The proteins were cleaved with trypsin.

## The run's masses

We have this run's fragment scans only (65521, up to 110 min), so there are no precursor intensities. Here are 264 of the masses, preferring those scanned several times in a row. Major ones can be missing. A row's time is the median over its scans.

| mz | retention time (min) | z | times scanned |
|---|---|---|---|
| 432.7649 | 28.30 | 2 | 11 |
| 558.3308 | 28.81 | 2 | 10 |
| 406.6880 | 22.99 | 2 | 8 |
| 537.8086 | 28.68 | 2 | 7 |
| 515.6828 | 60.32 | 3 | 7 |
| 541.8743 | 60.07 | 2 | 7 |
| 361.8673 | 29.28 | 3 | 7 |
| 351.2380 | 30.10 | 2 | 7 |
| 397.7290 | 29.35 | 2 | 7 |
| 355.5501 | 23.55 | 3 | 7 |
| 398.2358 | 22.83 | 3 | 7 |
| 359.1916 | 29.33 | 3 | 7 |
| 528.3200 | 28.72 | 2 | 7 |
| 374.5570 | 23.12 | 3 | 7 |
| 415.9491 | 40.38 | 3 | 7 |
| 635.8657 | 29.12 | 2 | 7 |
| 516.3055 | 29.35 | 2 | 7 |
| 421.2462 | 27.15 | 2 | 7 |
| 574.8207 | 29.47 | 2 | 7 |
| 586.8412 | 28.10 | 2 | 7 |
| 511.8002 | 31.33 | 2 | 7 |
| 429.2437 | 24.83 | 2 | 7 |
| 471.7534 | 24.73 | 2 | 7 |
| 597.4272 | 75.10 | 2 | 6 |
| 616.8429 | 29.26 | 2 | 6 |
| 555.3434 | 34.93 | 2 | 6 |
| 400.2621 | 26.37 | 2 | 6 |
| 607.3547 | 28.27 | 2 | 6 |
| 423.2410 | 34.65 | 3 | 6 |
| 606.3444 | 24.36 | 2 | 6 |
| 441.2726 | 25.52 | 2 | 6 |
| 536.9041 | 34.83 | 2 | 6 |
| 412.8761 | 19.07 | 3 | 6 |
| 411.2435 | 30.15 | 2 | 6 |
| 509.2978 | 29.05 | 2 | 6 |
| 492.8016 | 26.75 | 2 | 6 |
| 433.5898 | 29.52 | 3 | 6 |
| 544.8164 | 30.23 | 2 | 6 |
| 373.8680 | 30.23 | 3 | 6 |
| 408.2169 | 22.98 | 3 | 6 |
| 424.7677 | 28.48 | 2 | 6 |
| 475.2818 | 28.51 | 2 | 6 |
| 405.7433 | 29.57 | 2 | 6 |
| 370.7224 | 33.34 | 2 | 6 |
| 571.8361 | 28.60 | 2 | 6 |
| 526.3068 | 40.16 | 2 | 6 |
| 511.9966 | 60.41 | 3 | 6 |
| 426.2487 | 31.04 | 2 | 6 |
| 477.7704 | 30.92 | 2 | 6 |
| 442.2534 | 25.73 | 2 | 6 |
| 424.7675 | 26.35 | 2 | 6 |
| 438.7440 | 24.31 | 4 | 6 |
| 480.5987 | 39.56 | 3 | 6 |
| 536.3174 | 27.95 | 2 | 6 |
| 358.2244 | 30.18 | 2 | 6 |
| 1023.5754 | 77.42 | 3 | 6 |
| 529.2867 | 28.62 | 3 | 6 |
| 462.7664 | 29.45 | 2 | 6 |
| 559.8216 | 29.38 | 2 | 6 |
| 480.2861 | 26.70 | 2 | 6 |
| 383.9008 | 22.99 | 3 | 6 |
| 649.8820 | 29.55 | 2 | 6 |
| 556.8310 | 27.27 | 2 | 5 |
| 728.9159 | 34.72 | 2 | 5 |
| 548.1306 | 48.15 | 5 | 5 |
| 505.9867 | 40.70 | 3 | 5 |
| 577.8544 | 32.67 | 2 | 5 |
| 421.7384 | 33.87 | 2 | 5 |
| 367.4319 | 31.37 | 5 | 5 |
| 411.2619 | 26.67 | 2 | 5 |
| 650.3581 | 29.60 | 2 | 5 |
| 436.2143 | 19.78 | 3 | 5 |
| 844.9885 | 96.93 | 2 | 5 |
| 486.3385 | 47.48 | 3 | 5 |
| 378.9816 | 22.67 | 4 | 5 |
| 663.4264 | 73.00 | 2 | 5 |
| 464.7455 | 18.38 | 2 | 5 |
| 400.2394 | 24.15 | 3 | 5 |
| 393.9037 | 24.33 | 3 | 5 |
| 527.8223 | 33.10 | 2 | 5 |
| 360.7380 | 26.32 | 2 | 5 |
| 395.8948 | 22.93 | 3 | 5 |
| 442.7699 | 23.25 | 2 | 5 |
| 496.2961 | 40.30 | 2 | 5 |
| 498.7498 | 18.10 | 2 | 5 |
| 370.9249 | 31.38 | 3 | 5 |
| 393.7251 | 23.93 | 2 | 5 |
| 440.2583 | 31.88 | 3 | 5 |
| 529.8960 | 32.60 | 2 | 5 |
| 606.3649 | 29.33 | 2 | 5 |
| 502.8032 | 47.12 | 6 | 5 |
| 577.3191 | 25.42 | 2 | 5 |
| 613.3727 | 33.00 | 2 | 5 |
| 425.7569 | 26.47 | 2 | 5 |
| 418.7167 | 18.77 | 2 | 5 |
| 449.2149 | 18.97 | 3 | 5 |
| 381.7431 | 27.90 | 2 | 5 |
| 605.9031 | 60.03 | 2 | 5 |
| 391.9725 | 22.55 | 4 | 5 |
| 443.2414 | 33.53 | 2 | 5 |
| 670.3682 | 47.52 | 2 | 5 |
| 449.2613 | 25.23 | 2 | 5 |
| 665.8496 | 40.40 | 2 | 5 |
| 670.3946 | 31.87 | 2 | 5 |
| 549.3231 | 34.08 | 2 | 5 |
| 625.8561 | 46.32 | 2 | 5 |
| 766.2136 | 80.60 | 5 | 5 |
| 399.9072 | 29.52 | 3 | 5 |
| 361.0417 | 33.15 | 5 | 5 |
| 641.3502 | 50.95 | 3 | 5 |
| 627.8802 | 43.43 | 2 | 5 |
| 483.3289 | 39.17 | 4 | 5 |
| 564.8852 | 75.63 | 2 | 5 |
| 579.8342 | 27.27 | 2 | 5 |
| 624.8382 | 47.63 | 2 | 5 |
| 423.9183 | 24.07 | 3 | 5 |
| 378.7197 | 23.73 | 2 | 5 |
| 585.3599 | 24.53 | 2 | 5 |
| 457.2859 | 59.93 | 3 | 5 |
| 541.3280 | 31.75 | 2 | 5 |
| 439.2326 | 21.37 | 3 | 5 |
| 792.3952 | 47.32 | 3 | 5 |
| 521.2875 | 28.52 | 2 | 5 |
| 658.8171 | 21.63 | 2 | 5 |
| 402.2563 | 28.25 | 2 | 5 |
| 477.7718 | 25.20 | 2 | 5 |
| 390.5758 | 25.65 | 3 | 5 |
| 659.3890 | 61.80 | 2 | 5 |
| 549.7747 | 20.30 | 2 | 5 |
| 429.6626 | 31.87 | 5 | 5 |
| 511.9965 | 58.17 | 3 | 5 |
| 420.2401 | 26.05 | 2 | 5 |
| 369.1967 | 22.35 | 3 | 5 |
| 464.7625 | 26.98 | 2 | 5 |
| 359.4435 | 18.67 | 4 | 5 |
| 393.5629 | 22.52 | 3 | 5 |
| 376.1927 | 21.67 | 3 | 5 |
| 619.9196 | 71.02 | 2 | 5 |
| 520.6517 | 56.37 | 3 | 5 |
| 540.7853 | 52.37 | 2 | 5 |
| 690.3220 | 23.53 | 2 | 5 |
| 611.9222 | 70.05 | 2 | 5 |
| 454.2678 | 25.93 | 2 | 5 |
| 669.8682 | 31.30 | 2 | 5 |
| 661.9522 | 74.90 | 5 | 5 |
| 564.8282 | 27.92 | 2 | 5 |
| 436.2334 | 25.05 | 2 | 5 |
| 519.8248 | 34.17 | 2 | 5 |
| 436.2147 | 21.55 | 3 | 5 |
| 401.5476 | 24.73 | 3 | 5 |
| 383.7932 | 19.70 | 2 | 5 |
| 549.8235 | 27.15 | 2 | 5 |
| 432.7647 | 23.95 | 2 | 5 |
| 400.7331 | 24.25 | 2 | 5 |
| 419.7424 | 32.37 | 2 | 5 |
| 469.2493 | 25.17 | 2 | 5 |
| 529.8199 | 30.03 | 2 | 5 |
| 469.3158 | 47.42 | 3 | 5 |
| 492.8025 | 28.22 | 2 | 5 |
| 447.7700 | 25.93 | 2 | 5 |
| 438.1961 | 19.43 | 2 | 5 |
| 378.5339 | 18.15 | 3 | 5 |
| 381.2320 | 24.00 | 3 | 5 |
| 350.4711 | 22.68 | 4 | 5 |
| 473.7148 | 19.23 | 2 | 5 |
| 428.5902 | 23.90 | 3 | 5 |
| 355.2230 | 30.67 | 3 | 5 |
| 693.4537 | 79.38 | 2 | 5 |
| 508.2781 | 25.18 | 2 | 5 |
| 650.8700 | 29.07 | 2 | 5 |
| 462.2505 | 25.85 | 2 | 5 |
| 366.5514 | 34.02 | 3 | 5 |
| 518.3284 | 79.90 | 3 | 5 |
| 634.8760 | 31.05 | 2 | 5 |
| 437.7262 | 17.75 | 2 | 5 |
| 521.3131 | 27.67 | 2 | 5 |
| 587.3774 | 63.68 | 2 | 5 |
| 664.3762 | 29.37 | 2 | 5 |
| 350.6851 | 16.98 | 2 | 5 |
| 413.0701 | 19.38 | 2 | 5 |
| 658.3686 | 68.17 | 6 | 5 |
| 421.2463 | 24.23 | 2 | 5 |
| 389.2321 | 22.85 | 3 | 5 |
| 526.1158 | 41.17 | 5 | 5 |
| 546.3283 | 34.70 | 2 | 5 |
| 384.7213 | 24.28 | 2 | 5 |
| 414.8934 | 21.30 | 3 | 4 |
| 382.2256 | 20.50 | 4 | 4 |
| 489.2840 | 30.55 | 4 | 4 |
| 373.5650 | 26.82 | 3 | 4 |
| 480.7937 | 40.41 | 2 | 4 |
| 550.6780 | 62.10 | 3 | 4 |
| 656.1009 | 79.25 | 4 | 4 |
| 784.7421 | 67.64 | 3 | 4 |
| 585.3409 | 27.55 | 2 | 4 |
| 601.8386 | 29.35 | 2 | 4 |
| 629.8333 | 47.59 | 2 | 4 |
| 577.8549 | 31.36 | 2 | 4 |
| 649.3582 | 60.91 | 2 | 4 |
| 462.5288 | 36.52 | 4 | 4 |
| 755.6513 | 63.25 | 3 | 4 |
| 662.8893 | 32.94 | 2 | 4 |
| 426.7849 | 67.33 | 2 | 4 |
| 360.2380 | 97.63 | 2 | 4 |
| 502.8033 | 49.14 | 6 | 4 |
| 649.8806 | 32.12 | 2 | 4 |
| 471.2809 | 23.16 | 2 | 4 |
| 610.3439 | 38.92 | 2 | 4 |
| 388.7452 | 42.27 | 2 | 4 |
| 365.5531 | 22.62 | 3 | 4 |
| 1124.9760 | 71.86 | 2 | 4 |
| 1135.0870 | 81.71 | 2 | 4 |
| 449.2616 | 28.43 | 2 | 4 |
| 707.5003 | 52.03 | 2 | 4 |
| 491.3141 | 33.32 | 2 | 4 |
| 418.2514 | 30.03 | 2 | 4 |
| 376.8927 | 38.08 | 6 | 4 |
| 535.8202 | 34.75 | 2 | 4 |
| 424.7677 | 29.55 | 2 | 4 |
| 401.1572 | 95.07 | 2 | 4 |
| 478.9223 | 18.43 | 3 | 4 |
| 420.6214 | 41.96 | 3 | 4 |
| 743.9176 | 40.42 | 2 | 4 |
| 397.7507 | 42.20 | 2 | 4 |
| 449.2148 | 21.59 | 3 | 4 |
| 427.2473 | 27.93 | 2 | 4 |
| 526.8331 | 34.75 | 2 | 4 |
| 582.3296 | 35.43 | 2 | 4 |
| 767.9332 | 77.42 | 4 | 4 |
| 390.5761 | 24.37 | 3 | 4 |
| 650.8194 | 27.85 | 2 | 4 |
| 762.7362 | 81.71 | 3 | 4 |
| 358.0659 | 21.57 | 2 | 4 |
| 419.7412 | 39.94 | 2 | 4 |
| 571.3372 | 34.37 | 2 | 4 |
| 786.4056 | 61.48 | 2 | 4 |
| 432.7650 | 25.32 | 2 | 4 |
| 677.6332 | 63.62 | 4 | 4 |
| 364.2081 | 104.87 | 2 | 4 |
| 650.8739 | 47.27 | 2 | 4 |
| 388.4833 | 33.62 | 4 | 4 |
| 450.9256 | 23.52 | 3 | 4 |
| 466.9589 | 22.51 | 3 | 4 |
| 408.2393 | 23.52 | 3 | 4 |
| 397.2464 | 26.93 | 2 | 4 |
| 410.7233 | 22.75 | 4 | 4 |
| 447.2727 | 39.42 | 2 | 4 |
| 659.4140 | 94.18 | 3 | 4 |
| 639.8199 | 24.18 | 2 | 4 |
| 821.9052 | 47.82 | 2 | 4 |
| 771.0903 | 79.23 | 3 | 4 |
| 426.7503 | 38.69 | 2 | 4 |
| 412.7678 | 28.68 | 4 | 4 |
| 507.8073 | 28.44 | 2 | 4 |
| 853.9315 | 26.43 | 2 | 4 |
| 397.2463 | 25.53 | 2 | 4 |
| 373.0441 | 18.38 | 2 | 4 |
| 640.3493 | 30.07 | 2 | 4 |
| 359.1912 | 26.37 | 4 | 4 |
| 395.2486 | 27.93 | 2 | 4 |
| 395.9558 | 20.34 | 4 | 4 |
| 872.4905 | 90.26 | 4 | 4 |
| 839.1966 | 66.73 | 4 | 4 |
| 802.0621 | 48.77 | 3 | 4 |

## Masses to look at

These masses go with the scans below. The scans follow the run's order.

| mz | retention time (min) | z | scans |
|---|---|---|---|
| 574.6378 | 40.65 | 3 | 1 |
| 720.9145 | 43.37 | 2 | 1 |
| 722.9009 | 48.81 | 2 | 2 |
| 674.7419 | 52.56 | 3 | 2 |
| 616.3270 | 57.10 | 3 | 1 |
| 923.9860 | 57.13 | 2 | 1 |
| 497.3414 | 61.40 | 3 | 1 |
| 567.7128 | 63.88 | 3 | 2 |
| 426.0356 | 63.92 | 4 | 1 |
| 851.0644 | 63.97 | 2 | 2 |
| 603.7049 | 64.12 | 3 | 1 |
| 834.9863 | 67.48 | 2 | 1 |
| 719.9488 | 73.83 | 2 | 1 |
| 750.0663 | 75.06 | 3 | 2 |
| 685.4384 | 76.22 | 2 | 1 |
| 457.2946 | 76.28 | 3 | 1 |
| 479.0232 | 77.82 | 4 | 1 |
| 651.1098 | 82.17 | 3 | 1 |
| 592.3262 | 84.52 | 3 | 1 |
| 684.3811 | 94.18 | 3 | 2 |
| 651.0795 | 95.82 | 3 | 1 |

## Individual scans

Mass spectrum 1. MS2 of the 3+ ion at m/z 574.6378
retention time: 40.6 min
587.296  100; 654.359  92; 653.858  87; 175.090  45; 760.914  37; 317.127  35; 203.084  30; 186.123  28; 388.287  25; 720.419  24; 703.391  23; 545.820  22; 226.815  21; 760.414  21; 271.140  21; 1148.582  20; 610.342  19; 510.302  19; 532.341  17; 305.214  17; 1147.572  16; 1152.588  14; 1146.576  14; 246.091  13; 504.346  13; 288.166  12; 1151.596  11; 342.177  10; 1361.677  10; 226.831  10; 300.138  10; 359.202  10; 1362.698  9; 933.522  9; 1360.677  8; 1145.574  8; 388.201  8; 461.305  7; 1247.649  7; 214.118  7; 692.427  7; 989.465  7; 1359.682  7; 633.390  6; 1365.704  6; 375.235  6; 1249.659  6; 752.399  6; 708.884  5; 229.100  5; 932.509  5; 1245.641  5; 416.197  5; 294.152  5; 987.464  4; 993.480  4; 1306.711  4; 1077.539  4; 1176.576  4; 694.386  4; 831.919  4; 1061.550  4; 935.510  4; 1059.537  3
Call: AMNVSEAK[+304.2071]PMAP[+15.9949]R
Est. probability: 99%
What each peak is:
a2: 175.09
internal NV-28: 186.12
b2: 203.08
internal NV: 214.12
internal PM: 229.10
internal MN: 246.09
y2-17: 271.14
y2: 288.17
y5^2: 294.15
internal PMA: 300.14
tag ion: 305.21
b3: 317.13
y3-17: 342.18
y3: 359.20
a4: 388.20
b4: 416.20
internal AK[+304.2071]: 504.35
y6^2: 510.30
y7^2: 545.82
y5: 587.30
y8^2: 610.34
internal EAK[+304.2071]: 633.39
y9^2: 653.86
y9^2 isotope: 654.36
y10-18^2: 694.39
y10^2: 703.39
internal SEAK[+304.2071]: 720.42
y11^2: 760.41
y11^2 isotope: 760.91
y9: 1306.71

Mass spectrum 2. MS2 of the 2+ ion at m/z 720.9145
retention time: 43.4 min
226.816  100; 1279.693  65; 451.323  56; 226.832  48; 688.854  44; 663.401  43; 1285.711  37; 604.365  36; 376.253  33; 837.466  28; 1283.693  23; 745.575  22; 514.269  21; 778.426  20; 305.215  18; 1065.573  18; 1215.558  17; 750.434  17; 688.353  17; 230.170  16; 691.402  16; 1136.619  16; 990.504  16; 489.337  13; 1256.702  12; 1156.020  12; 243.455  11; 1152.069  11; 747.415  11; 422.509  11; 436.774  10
Call: [+304.2071]-AIDSSPDK[+304.2071]
Est. probability: 99%
What each peak is:
tag ion: 305.22
b1: 376.25
y1: 451.32
b2: 489.34
b3: 604.37
y3: 663.40
b4: 691.40
y4: 750.43
b5: 778.43
y5: 837.47
b7: 990.50
y7: 1065.57

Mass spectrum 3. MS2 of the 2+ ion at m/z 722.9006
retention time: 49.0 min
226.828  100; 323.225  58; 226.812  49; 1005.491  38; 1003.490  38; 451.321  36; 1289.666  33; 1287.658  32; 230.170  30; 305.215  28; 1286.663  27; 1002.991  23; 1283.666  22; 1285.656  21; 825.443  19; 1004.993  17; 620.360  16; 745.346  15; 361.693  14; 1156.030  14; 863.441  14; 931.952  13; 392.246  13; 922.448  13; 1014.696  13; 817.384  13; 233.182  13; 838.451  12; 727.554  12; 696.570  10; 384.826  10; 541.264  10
Call: [+304.2071]-SIDNEMK[+304.2071]
Est. probability: 60%
What each peak is:
tag ion: 305.22
b1: 392.25
y1: 451.32
b3: 620.36
y4: 825.44
b5: 863.44
y5-18: 922.45

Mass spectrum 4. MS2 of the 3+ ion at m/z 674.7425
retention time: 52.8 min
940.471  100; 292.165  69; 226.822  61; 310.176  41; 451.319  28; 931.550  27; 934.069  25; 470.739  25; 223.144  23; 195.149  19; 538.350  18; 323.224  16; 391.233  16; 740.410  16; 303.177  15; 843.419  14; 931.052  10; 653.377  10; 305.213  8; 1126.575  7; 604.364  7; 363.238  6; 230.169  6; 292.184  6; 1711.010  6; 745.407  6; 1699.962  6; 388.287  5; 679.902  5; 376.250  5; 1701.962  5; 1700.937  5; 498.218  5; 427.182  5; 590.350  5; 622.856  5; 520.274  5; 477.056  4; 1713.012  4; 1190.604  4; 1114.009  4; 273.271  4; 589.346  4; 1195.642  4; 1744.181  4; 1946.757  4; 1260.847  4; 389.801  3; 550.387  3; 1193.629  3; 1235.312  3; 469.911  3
Call: unknown

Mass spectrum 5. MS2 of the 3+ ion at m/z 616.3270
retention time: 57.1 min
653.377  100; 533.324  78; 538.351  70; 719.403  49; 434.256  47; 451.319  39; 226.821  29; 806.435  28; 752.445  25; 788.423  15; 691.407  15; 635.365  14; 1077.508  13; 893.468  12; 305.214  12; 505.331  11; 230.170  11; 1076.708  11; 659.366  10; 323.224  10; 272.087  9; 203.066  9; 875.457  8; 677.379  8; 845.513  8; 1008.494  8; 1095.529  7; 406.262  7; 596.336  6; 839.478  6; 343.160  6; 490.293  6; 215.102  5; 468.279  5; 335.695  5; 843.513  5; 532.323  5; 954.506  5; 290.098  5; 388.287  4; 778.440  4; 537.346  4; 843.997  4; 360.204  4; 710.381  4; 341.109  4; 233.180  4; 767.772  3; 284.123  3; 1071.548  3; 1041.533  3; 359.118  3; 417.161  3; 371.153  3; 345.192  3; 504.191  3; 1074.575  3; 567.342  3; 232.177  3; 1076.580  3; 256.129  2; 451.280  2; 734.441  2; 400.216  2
Call: [+304.2071]-EVWSSN[+0.9840]SVDSK[+304.2071]
Est. probability: 99%
What each peak is:
internal SN[+0.9840]: 203.07
internal VD: 215.10
internal SSN[+0.9840]-18: 272.09
internal SSN[+0.9840]: 290.10
tag ion: 305.21
a1: 406.26
internal N[+0.9840]SVD: 417.16
b1: 434.26
y1: 451.32
a2: 505.33
b2: 533.32
y2: 538.35
y3-18: 635.37
y3: 653.38
a3: 691.41
b3: 719.40
y4-18: 734.44
y4: 752.45
a4: 778.44
b4-18: 788.42
b4: 806.44
y5: 839.48
b5-18: 875.46
b5: 893.47
y6: 954.51
b6: 1008.49
y7: 1041.53
b7-18: 1077.51
b7: 1095.53

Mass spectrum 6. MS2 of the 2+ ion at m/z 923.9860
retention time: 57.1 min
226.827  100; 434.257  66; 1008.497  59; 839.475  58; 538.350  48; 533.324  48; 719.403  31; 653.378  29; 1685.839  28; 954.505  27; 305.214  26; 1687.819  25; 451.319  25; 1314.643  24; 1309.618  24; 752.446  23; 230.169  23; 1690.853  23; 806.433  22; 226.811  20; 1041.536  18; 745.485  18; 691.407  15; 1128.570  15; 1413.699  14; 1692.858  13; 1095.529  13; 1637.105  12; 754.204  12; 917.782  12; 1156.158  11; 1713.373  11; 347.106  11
The same neutral mass as scan 5, at another charge and at about the same time. Shared peaks include that scan's b7, y1, y2, y3, y4, y5, y6 and y7.
Call: [+304.2071]-EVWSSN[+0.9840]SVDSK[+304.2071]
Est. probability: 99%
What each peak is:
tag ion: 305.21
b1: 434.26
y1: 451.32
b2: 533.32
y2: 538.35
y3: 653.38
a3: 691.41
b3: 719.40
y4: 752.45
b4: 806.43
y5: 839.48
y6: 954.51
b6: 1008.50
y7: 1041.54
b7: 1095.53
y8: 1128.57
b9: 1309.62
y9: 1314.64

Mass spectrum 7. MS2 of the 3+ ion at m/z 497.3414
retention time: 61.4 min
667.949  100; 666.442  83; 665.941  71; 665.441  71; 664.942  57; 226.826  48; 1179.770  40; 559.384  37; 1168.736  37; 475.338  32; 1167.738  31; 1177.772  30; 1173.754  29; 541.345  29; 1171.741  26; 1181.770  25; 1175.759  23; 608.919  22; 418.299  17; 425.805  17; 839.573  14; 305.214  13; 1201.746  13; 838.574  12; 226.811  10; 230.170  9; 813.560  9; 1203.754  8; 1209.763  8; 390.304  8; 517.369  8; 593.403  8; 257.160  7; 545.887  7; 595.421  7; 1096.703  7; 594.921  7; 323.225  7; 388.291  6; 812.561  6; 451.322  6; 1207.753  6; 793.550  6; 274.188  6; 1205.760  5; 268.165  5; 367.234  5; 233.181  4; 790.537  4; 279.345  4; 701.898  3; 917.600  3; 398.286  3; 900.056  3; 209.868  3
Call: [+304.2071]-LK[+304.2071]VPAVVR
Est. probability: 55%
What each peak is:
y2-17: 257.16
y2: 274.19
tag ion: 305.21
a1: 390.30
b1: 418.30
b2^2: 425.81
b3^2: 475.34
y5: 541.35
b5^2: 559.38
b6^2: 608.92

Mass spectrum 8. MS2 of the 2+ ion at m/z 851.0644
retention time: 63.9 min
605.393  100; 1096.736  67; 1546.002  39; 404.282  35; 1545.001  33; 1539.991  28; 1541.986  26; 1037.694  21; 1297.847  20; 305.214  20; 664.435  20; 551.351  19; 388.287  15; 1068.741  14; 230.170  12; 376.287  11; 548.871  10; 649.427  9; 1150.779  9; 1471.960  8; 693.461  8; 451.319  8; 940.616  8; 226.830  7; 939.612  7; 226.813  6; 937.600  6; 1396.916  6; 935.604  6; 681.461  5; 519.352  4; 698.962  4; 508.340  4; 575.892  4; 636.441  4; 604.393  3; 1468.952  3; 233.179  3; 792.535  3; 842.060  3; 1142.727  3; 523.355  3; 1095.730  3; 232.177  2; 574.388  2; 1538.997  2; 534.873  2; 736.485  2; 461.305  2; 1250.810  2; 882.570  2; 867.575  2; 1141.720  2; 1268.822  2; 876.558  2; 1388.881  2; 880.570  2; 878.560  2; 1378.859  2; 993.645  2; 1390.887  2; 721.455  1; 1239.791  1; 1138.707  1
Call: [+304.2071]-VFLK[+304.2071]PGK[+304.2071]
Est. probability: 99%
What each peak is:
tag ion: 305.21
a1: 376.29
b1: 404.28
y1: 451.32
y2: 508.34
y4^2: 519.35
a2: 523.36
b4^2: 548.87
b2: 551.35
y5^2: 575.89
y3: 605.39
a3: 636.44
y6^2: 649.43
b3: 664.44
internal FLK[+304.2071]: 693.46
prec-18^2: 842.06
y4: 1037.69
a4: 1068.74
b4: 1096.74
y5: 1150.78
b6: 1250.81
y6: 1297.85

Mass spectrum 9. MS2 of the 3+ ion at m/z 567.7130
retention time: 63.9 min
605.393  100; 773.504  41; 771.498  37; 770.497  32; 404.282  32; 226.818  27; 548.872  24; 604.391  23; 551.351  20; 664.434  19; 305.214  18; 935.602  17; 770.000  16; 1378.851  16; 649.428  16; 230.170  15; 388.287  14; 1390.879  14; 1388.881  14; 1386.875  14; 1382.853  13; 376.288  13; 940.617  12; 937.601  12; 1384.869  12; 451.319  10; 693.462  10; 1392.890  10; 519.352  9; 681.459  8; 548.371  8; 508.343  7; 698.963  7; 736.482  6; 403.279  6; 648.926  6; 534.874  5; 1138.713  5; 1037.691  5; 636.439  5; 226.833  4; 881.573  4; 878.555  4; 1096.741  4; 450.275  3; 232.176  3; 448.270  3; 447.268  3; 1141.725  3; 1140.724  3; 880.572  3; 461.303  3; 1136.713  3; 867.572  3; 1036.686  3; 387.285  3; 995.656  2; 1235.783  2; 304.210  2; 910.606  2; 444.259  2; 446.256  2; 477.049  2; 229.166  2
Same neutral mass as scan 8, at another charge and at about the same time. Shared peaks include scan 8's b4, b4^2, y1, y2, y3, y4, y4^2 and y6^2.
Call: [+304.2071]-VFLK[+304.2071]PGK[+304.2071]
Est. probability: 99%
What each peak is:
tag ion: 305.21
a1: 376.29
b1: 404.28
y1: 451.32
y2: 508.34
y4^2: 519.35
b4^2: 548.87
b2: 551.35
y3: 605.39
a3: 636.44
y6^2: 649.43
b3: 664.43
internal FLK[+304.2071]: 693.46
y4: 1037.69
b4: 1096.74

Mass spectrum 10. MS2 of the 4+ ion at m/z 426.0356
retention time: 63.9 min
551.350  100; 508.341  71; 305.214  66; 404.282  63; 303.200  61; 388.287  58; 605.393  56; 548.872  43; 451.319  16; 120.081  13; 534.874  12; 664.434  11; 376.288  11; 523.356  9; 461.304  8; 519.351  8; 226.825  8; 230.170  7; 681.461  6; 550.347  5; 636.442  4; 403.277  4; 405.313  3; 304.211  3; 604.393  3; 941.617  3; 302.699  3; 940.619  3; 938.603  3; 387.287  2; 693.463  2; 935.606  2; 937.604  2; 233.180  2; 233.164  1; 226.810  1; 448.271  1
The same neutral mass as scan 8, in a different charge state and at about the same time. Recurring here: scan 8's b1, b2, b3, b4^2, y1, y2, y3 and y4^2.
Call: [+304.2071]-VFLK[+304.2071]PGK[+304.2071]
Est. probability: 99%
What each peak is:
immonium F: 120.08
y3^2: 303.20
tag ion: 305.21
a1: 376.29
b1: 404.28
y1: 451.32
y2: 508.34
y4^2: 519.35
a2: 523.36
b4^2: 548.87
b2: 551.35
y3: 605.39
a3: 636.44
b3: 664.43
internal FLK[+304.2071]: 693.46

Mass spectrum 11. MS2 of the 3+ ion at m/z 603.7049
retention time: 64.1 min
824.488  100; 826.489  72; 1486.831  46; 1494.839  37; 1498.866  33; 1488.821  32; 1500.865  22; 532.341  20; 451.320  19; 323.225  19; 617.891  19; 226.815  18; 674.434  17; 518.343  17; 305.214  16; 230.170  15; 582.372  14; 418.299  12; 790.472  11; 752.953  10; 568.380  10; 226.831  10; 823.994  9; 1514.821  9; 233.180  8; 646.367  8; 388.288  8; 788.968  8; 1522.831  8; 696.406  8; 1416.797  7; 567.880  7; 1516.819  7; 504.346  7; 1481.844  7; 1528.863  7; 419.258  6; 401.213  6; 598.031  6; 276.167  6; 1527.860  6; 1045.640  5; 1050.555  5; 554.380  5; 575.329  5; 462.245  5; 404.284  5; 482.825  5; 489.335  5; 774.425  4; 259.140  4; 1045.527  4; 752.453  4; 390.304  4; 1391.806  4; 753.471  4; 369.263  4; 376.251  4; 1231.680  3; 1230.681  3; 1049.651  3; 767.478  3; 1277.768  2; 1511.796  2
Call: [+304.2071]-INK[+304.2071]AQALWTR
Est. probability: 99%
What each peak is:
y2-17: 259.14
y2: 276.17
tag ion: 305.21
a1: 390.30
b1: 418.30
y3: 462.25
b3^2: 482.83
a2: 504.35
b4^2: 518.34
b2: 532.34
y4: 575.33
b5^2: 582.37
prec-17^3: 598.03
b6^2: 617.89
y5: 646.37
b7^2: 674.43
y9^2: 696.41
b8^2: 767.48
y6: 774.43
y8: 1277.77
y9: 1391.81

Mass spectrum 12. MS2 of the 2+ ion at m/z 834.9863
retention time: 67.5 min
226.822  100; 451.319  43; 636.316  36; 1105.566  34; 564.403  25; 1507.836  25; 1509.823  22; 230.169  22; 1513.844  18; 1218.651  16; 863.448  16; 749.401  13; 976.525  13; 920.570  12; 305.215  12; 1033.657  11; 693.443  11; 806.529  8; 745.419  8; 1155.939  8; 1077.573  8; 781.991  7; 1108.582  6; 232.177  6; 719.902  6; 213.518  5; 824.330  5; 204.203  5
Call: [+304.2071]-SEDLNLEIK[+304.2071]
Est. probability: 99%
What each peak is:
tag ion: 305.22
y1: 451.32
y2: 564.40
b3: 636.32
y3: 693.44
b4: 749.40
y4: 806.53
b5: 863.45
y5: 920.57
b6: 976.53
y6: 1033.66
a7: 1077.57
b7: 1105.57
b8: 1218.65

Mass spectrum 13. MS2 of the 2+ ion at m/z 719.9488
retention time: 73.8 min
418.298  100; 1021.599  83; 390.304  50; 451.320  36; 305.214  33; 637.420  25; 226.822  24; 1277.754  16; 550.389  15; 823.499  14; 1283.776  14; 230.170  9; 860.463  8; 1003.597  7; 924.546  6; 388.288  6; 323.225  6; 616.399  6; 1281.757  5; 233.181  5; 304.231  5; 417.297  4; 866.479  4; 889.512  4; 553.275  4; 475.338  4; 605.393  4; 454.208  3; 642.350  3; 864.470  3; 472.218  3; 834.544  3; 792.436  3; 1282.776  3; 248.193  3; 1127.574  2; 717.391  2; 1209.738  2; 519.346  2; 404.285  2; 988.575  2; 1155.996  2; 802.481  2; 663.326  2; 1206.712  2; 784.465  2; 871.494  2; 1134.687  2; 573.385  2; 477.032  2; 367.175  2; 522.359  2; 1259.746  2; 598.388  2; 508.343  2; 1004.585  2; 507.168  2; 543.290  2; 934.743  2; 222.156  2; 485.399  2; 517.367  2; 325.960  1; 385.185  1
Call: [+304.2071]-IPTWSVK[+304.2071]
Est. probability: 99%
What each peak is:
tag ion: 305.21
internal PTW-18: 367.18
internal PTW: 385.19
a1: 390.30
b1: 418.30
y1: 451.32
internal PTWS: 472.22
y2: 550.39
b3-18: 598.39
b3: 616.40
y3: 637.42
b4-18: 784.47
b4: 802.48
y4: 823.50
b5-18: 871.49
b5: 889.51
y5: 924.55
b6: 988.58
y6-18: 1003.60
y6: 1021.60

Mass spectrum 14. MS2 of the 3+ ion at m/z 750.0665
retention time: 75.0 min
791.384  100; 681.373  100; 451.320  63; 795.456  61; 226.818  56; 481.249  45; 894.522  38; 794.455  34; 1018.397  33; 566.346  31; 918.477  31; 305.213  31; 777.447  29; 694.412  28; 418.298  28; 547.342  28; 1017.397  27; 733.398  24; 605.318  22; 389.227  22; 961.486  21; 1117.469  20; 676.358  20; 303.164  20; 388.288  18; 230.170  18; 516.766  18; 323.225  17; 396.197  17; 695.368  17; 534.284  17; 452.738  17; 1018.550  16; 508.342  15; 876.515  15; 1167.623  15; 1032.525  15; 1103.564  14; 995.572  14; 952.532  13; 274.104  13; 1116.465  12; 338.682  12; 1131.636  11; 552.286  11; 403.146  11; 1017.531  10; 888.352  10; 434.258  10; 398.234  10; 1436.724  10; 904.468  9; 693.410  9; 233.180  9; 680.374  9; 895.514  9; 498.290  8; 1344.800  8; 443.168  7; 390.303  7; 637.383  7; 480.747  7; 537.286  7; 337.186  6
Call: [+304.2071]-LEFTVTGDEGTIDDK[+304.2071]
Est. probability: 99%
What each peak is:
internal TGD: 274.10
tag ion: 305.21
a1: 390.30
internal TGDE: 403.15
b1: 418.30
y1: 451.32
b2: 547.34
y2: 566.35
y3: 681.37
b3: 694.41
b4-18: 777.45
y4: 794.46
b4: 795.46
b5-18: 876.52
b5: 894.52
y5: 895.51
y6: 952.53
b6: 995.57
b8: 1167.62
b11-18: 1436.72
Probably mixed in: [+304.2071]-NDAADLGAAGGM[+15.9949]GGMGGMGGMM (3+), giving b2 534.28, b3 605.32, b4 676.36, b5 791.38, b6 904.47, b7 961.49, b8 1032.53, b9 1103.56

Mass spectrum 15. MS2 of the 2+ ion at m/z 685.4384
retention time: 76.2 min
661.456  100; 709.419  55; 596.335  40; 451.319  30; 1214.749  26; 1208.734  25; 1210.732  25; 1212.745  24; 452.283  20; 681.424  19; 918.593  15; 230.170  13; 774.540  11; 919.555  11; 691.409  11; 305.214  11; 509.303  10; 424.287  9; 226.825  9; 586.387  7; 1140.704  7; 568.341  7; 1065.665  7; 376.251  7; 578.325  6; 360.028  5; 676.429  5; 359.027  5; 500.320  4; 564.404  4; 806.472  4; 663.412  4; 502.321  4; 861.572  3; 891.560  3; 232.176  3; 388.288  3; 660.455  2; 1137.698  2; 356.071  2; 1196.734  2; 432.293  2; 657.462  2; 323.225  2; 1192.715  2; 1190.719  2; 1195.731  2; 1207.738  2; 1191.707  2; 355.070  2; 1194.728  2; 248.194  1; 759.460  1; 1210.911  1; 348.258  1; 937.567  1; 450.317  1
Call: [+304.2071]-FGSLPLK[+304.2071]
Est. probability: 99%
What each peak is:
tag ion: 305.21
a1: 424.29
y1: 451.32
b1: 452.28
b2: 509.30
y2: 564.40
a3: 568.34
b3-18: 578.33
b3: 596.34
y3: 661.46
prec-18^2: 676.43
a4: 681.42
b4-18: 691.41
b4: 709.42
y4: 774.54
b5: 806.47
y5: 861.57
a6: 891.56
y6: 918.59
b6: 919.56

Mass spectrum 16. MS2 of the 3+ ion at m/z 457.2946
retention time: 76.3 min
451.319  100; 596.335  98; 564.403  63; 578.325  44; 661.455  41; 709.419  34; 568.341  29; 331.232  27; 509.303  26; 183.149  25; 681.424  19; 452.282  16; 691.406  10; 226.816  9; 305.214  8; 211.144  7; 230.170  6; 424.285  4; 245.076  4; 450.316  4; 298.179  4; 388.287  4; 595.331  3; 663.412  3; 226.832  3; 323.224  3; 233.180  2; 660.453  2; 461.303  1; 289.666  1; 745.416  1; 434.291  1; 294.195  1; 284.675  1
Same neutral mass as scan 15, at another charge and at about the same time. Recurring here: scan 15's b1, b2, b3, b4, y1, y2 and y3.
Call: [+304.2071]-FGSLPLK[+304.2071]
Est. probability: 98%
What each peak is:
internal LP-28: 183.15
internal LP: 211.14
tag ion: 305.21
y3^2: 331.23
a1: 424.29
y1-17: 434.29
y1: 451.32
b1: 452.28
b2: 509.30
y2: 564.40
a3: 568.34
b3-18: 578.33
b3: 596.34
y3: 661.46
a4: 681.42
b4-18: 691.41
b4: 709.42

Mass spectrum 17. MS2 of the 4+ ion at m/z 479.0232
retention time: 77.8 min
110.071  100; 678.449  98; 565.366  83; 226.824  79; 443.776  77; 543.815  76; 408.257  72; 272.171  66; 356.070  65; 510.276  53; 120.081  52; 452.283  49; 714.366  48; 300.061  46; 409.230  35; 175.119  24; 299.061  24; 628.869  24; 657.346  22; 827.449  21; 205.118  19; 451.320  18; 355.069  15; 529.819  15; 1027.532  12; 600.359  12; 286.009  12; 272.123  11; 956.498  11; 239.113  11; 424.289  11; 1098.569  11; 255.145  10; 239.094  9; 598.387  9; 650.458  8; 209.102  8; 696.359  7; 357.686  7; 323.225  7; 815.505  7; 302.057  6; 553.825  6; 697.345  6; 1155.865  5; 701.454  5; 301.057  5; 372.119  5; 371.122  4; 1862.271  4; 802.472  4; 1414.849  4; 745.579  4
Call: [+304.2071]-FLLHAAELGFTHPR
Est. probability: 99%
What each peak is:
immonium H: 110.07
immonium F: 120.08
y1: 175.12
y3^2: 205.12
internal HA: 209.10
internal TH: 239.11
y2-17: 255.15
internal AAE: 272.12
y2: 272.17
y6^2: 357.69
b4^2: 408.26
y3: 409.23
a1: 424.29
b5^2: 443.78
b1: 452.28
y4: 510.28
b7^2: 543.82
b2: 565.37
b8^2: 600.36
b9^2: 628.87
a3: 650.46
y5: 657.35
b3: 678.45
y6-18: 696.36
y6-17: 697.35
y6: 714.37
b4: 815.51
y7: 827.45
y8: 956.50
y9: 1027.53
y10: 1098.57

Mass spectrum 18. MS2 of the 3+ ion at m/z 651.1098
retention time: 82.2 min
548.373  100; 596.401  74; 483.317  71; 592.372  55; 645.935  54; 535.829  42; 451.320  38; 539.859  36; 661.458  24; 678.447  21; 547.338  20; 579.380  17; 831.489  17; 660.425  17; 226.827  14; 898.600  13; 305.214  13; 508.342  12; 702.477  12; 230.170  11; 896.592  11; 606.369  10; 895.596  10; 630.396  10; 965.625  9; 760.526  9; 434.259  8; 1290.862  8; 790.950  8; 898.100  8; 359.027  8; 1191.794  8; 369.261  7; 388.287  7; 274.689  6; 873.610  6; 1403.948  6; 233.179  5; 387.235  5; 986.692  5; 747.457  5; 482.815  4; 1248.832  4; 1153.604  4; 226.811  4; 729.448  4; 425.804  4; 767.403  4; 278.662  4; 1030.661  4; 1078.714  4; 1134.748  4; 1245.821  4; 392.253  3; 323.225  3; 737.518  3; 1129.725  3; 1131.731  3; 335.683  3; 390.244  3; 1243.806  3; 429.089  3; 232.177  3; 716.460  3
Call: [+304.2071]-K[+304.2071]IDILVLPK[+304.2071]
Est. probability: 99%
What each peak is:
y2^2: 274.69
tag ion: 305.21
b1^2: 369.26
b2^2: 425.80
y1: 451.32
b3^2: 483.32
b4^2: 539.86
y2: 548.37
b5^2: 596.40
b6^2: 645.94
y3: 661.46
b7^2: 702.48
b1: 737.52
y4: 760.53
y5: 873.61
b3: 965.63
y6: 986.69
b4: 1078.71
b5: 1191.79
b6: 1290.86
b7: 1403.95

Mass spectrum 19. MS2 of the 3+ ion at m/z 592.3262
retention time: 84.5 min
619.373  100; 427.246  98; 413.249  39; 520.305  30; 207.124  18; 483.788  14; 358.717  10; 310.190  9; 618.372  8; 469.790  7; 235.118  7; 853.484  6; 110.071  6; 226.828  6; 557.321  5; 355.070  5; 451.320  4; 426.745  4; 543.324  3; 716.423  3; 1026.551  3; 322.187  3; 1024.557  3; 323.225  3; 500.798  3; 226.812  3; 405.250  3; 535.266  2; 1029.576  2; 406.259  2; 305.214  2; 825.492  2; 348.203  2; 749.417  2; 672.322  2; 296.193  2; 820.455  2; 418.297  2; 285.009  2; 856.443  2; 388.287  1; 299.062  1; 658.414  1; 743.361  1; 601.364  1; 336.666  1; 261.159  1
Call: [+304.2071]-AELMAVLAHAGMTR
Est. probability: 90%
What each peak is:
immonium H: 110.07
tag ion: 305.21
y6^2: 336.67
y5: 535.27
b3: 618.37
y6: 672.32
y7: 743.36
b4: 749.42
b5: 820.46
y8: 856.44
y10: 1026.55

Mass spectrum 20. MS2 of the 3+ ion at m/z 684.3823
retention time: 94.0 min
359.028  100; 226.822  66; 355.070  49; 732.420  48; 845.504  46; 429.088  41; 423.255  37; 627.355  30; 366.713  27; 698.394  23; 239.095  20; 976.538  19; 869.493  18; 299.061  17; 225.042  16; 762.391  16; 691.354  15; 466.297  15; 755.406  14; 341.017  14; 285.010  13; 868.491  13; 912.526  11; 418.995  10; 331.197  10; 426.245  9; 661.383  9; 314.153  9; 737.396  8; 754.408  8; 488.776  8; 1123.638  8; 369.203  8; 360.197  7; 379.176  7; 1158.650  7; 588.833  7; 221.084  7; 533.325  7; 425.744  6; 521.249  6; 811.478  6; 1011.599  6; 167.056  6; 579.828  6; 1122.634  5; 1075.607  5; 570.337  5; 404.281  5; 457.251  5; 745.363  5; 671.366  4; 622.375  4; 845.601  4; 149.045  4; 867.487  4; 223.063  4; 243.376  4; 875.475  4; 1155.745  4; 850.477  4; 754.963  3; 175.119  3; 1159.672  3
Call: [+304.2071]-VEQALMVTIAGIAAGM[+15.9949]R
Est. probability: 99%
What each peak is:
y1: 175.12
y3: 379.18
b1: 404.28
y5-64: 457.25
y5: 521.25
b2: 533.33
y6-64: 570.34
y7-64: 627.36
b3: 661.38
y7: 691.35
y8-64: 698.39
b4: 732.42
y8-17: 745.36
y8: 762.39
y9-64: 811.48
b5: 845.50
y9: 875.48
y10-64: 912.53
b6: 976.54
y11-64: 1011.60
b7: 1075.61
b8-18: 1158.65

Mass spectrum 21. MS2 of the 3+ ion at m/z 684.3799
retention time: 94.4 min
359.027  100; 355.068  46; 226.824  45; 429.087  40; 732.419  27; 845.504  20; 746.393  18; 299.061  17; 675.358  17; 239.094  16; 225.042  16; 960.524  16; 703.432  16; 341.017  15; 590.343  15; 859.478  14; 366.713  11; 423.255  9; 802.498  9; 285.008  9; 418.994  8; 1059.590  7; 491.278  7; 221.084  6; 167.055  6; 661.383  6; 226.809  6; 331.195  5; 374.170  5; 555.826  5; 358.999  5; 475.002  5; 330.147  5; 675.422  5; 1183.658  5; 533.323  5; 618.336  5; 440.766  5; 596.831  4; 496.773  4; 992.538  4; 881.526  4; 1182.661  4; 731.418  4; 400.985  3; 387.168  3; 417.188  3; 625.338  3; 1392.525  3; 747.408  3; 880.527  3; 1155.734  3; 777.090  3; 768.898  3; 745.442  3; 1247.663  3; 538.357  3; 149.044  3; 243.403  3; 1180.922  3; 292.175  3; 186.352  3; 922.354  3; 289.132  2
The same precursor as scan 20 and at about the same time. A modification may sit on another residue here, which would move the fragments between the two sites. The peaks in common include that scan's b2, b3, b4 and b5.
Call: [+304.2071]-VEQALM[+15.9949]VTIAGIAAGMR
Est. probability: 99%
What each peak is:
y2-17: 289.13
y4-17: 417.19
b2: 533.32
y6: 618.34
b3: 661.38
y7: 675.36
b4: 732.42
y8: 746.39
b5: 845.50
y9: 859.48
y10: 960.52
b6: 992.54
y11: 1059.59

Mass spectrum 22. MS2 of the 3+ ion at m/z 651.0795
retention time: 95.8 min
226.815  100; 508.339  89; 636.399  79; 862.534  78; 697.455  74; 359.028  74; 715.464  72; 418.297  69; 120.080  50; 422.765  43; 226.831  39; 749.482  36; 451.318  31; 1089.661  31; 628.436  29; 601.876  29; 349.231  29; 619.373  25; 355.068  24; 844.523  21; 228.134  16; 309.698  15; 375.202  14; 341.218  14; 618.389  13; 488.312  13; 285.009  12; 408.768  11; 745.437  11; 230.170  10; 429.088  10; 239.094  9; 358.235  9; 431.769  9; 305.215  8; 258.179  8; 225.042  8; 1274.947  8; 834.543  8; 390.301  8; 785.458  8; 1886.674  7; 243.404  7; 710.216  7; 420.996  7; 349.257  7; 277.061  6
Call: [+304.2071]-LPLSFLNLIQGK[+304.2071]
Est. probability: 99%
What each peak is:
immonium F: 120.08
internal LN: 228.13
tag ion: 305.22
internal LNL: 341.22
internal FLN: 375.20
a1: 390.30
b1: 418.30
y1: 451.32
y2: 508.34
y3-18: 618.39
y3-17: 619.37
b3: 628.44
y3: 636.40
b4-18: 697.46
b4: 715.46
y4: 749.48
a5: 834.54
b5-18: 844.52
b5: 862.53
b7: 1089.66

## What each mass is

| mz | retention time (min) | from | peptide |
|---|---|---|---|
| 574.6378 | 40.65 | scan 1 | AMNVSEAK[+304.2071]PMAP[+15.9949]R |
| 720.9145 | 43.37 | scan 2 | [+304.2071]-AIDSSPDK[+304.2071] |
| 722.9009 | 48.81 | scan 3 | [+304.2071]-SIDNEMK[+304.2071] (uncertain) |
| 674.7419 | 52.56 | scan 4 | not assigned |
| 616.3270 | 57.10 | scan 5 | [+304.2071]-EVWSSN[+0.9840]SVDSK[+304.2071] |
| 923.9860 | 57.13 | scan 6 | [+304.2071]-EVWSSN[+0.9840]SVDSK[+304.2071] |
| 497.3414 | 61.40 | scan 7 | [+304.2071]-LK[+304.2071]VPAVVR (uncertain) |
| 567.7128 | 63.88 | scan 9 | [+304.2071]-VFLK[+304.2071]PGK[+304.2071] |
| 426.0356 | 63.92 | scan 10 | [+304.2071]-VFLK[+304.2071]PGK[+304.2071] |
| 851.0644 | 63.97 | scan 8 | [+304.2071]-VFLK[+304.2071]PGK[+304.2071] |
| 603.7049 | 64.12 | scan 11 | [+304.2071]-INK[+304.2071]AQALWTR |
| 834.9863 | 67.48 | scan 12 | [+304.2071]-SEDLNLEIK[+304.2071] |
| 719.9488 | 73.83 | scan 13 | [+304.2071]-IPTWSVK[+304.2071] |
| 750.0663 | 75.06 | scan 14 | [+304.2071]-LEFTVTGDEGTIDDK[+304.2071] |
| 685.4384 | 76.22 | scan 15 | [+304.2071]-FGSLPLK[+304.2071] |
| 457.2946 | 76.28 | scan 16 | [+304.2071]-FGSLPLK[+304.2071] |
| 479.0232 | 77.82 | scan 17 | [+304.2071]-FLLHAAELGFTHPR |
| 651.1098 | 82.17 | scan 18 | [+304.2071]-K[+304.2071]IDILVLPK[+304.2071] |
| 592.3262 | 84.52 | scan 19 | [+304.2071]-AELMAVLAHAGMTR |
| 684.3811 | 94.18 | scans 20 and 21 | [+304.2071]-VEQALMVTIAGIAAGM[+15.9949]R |
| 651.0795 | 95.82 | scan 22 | [+304.2071]-LPLSFLNLIQGK[+304.2071] |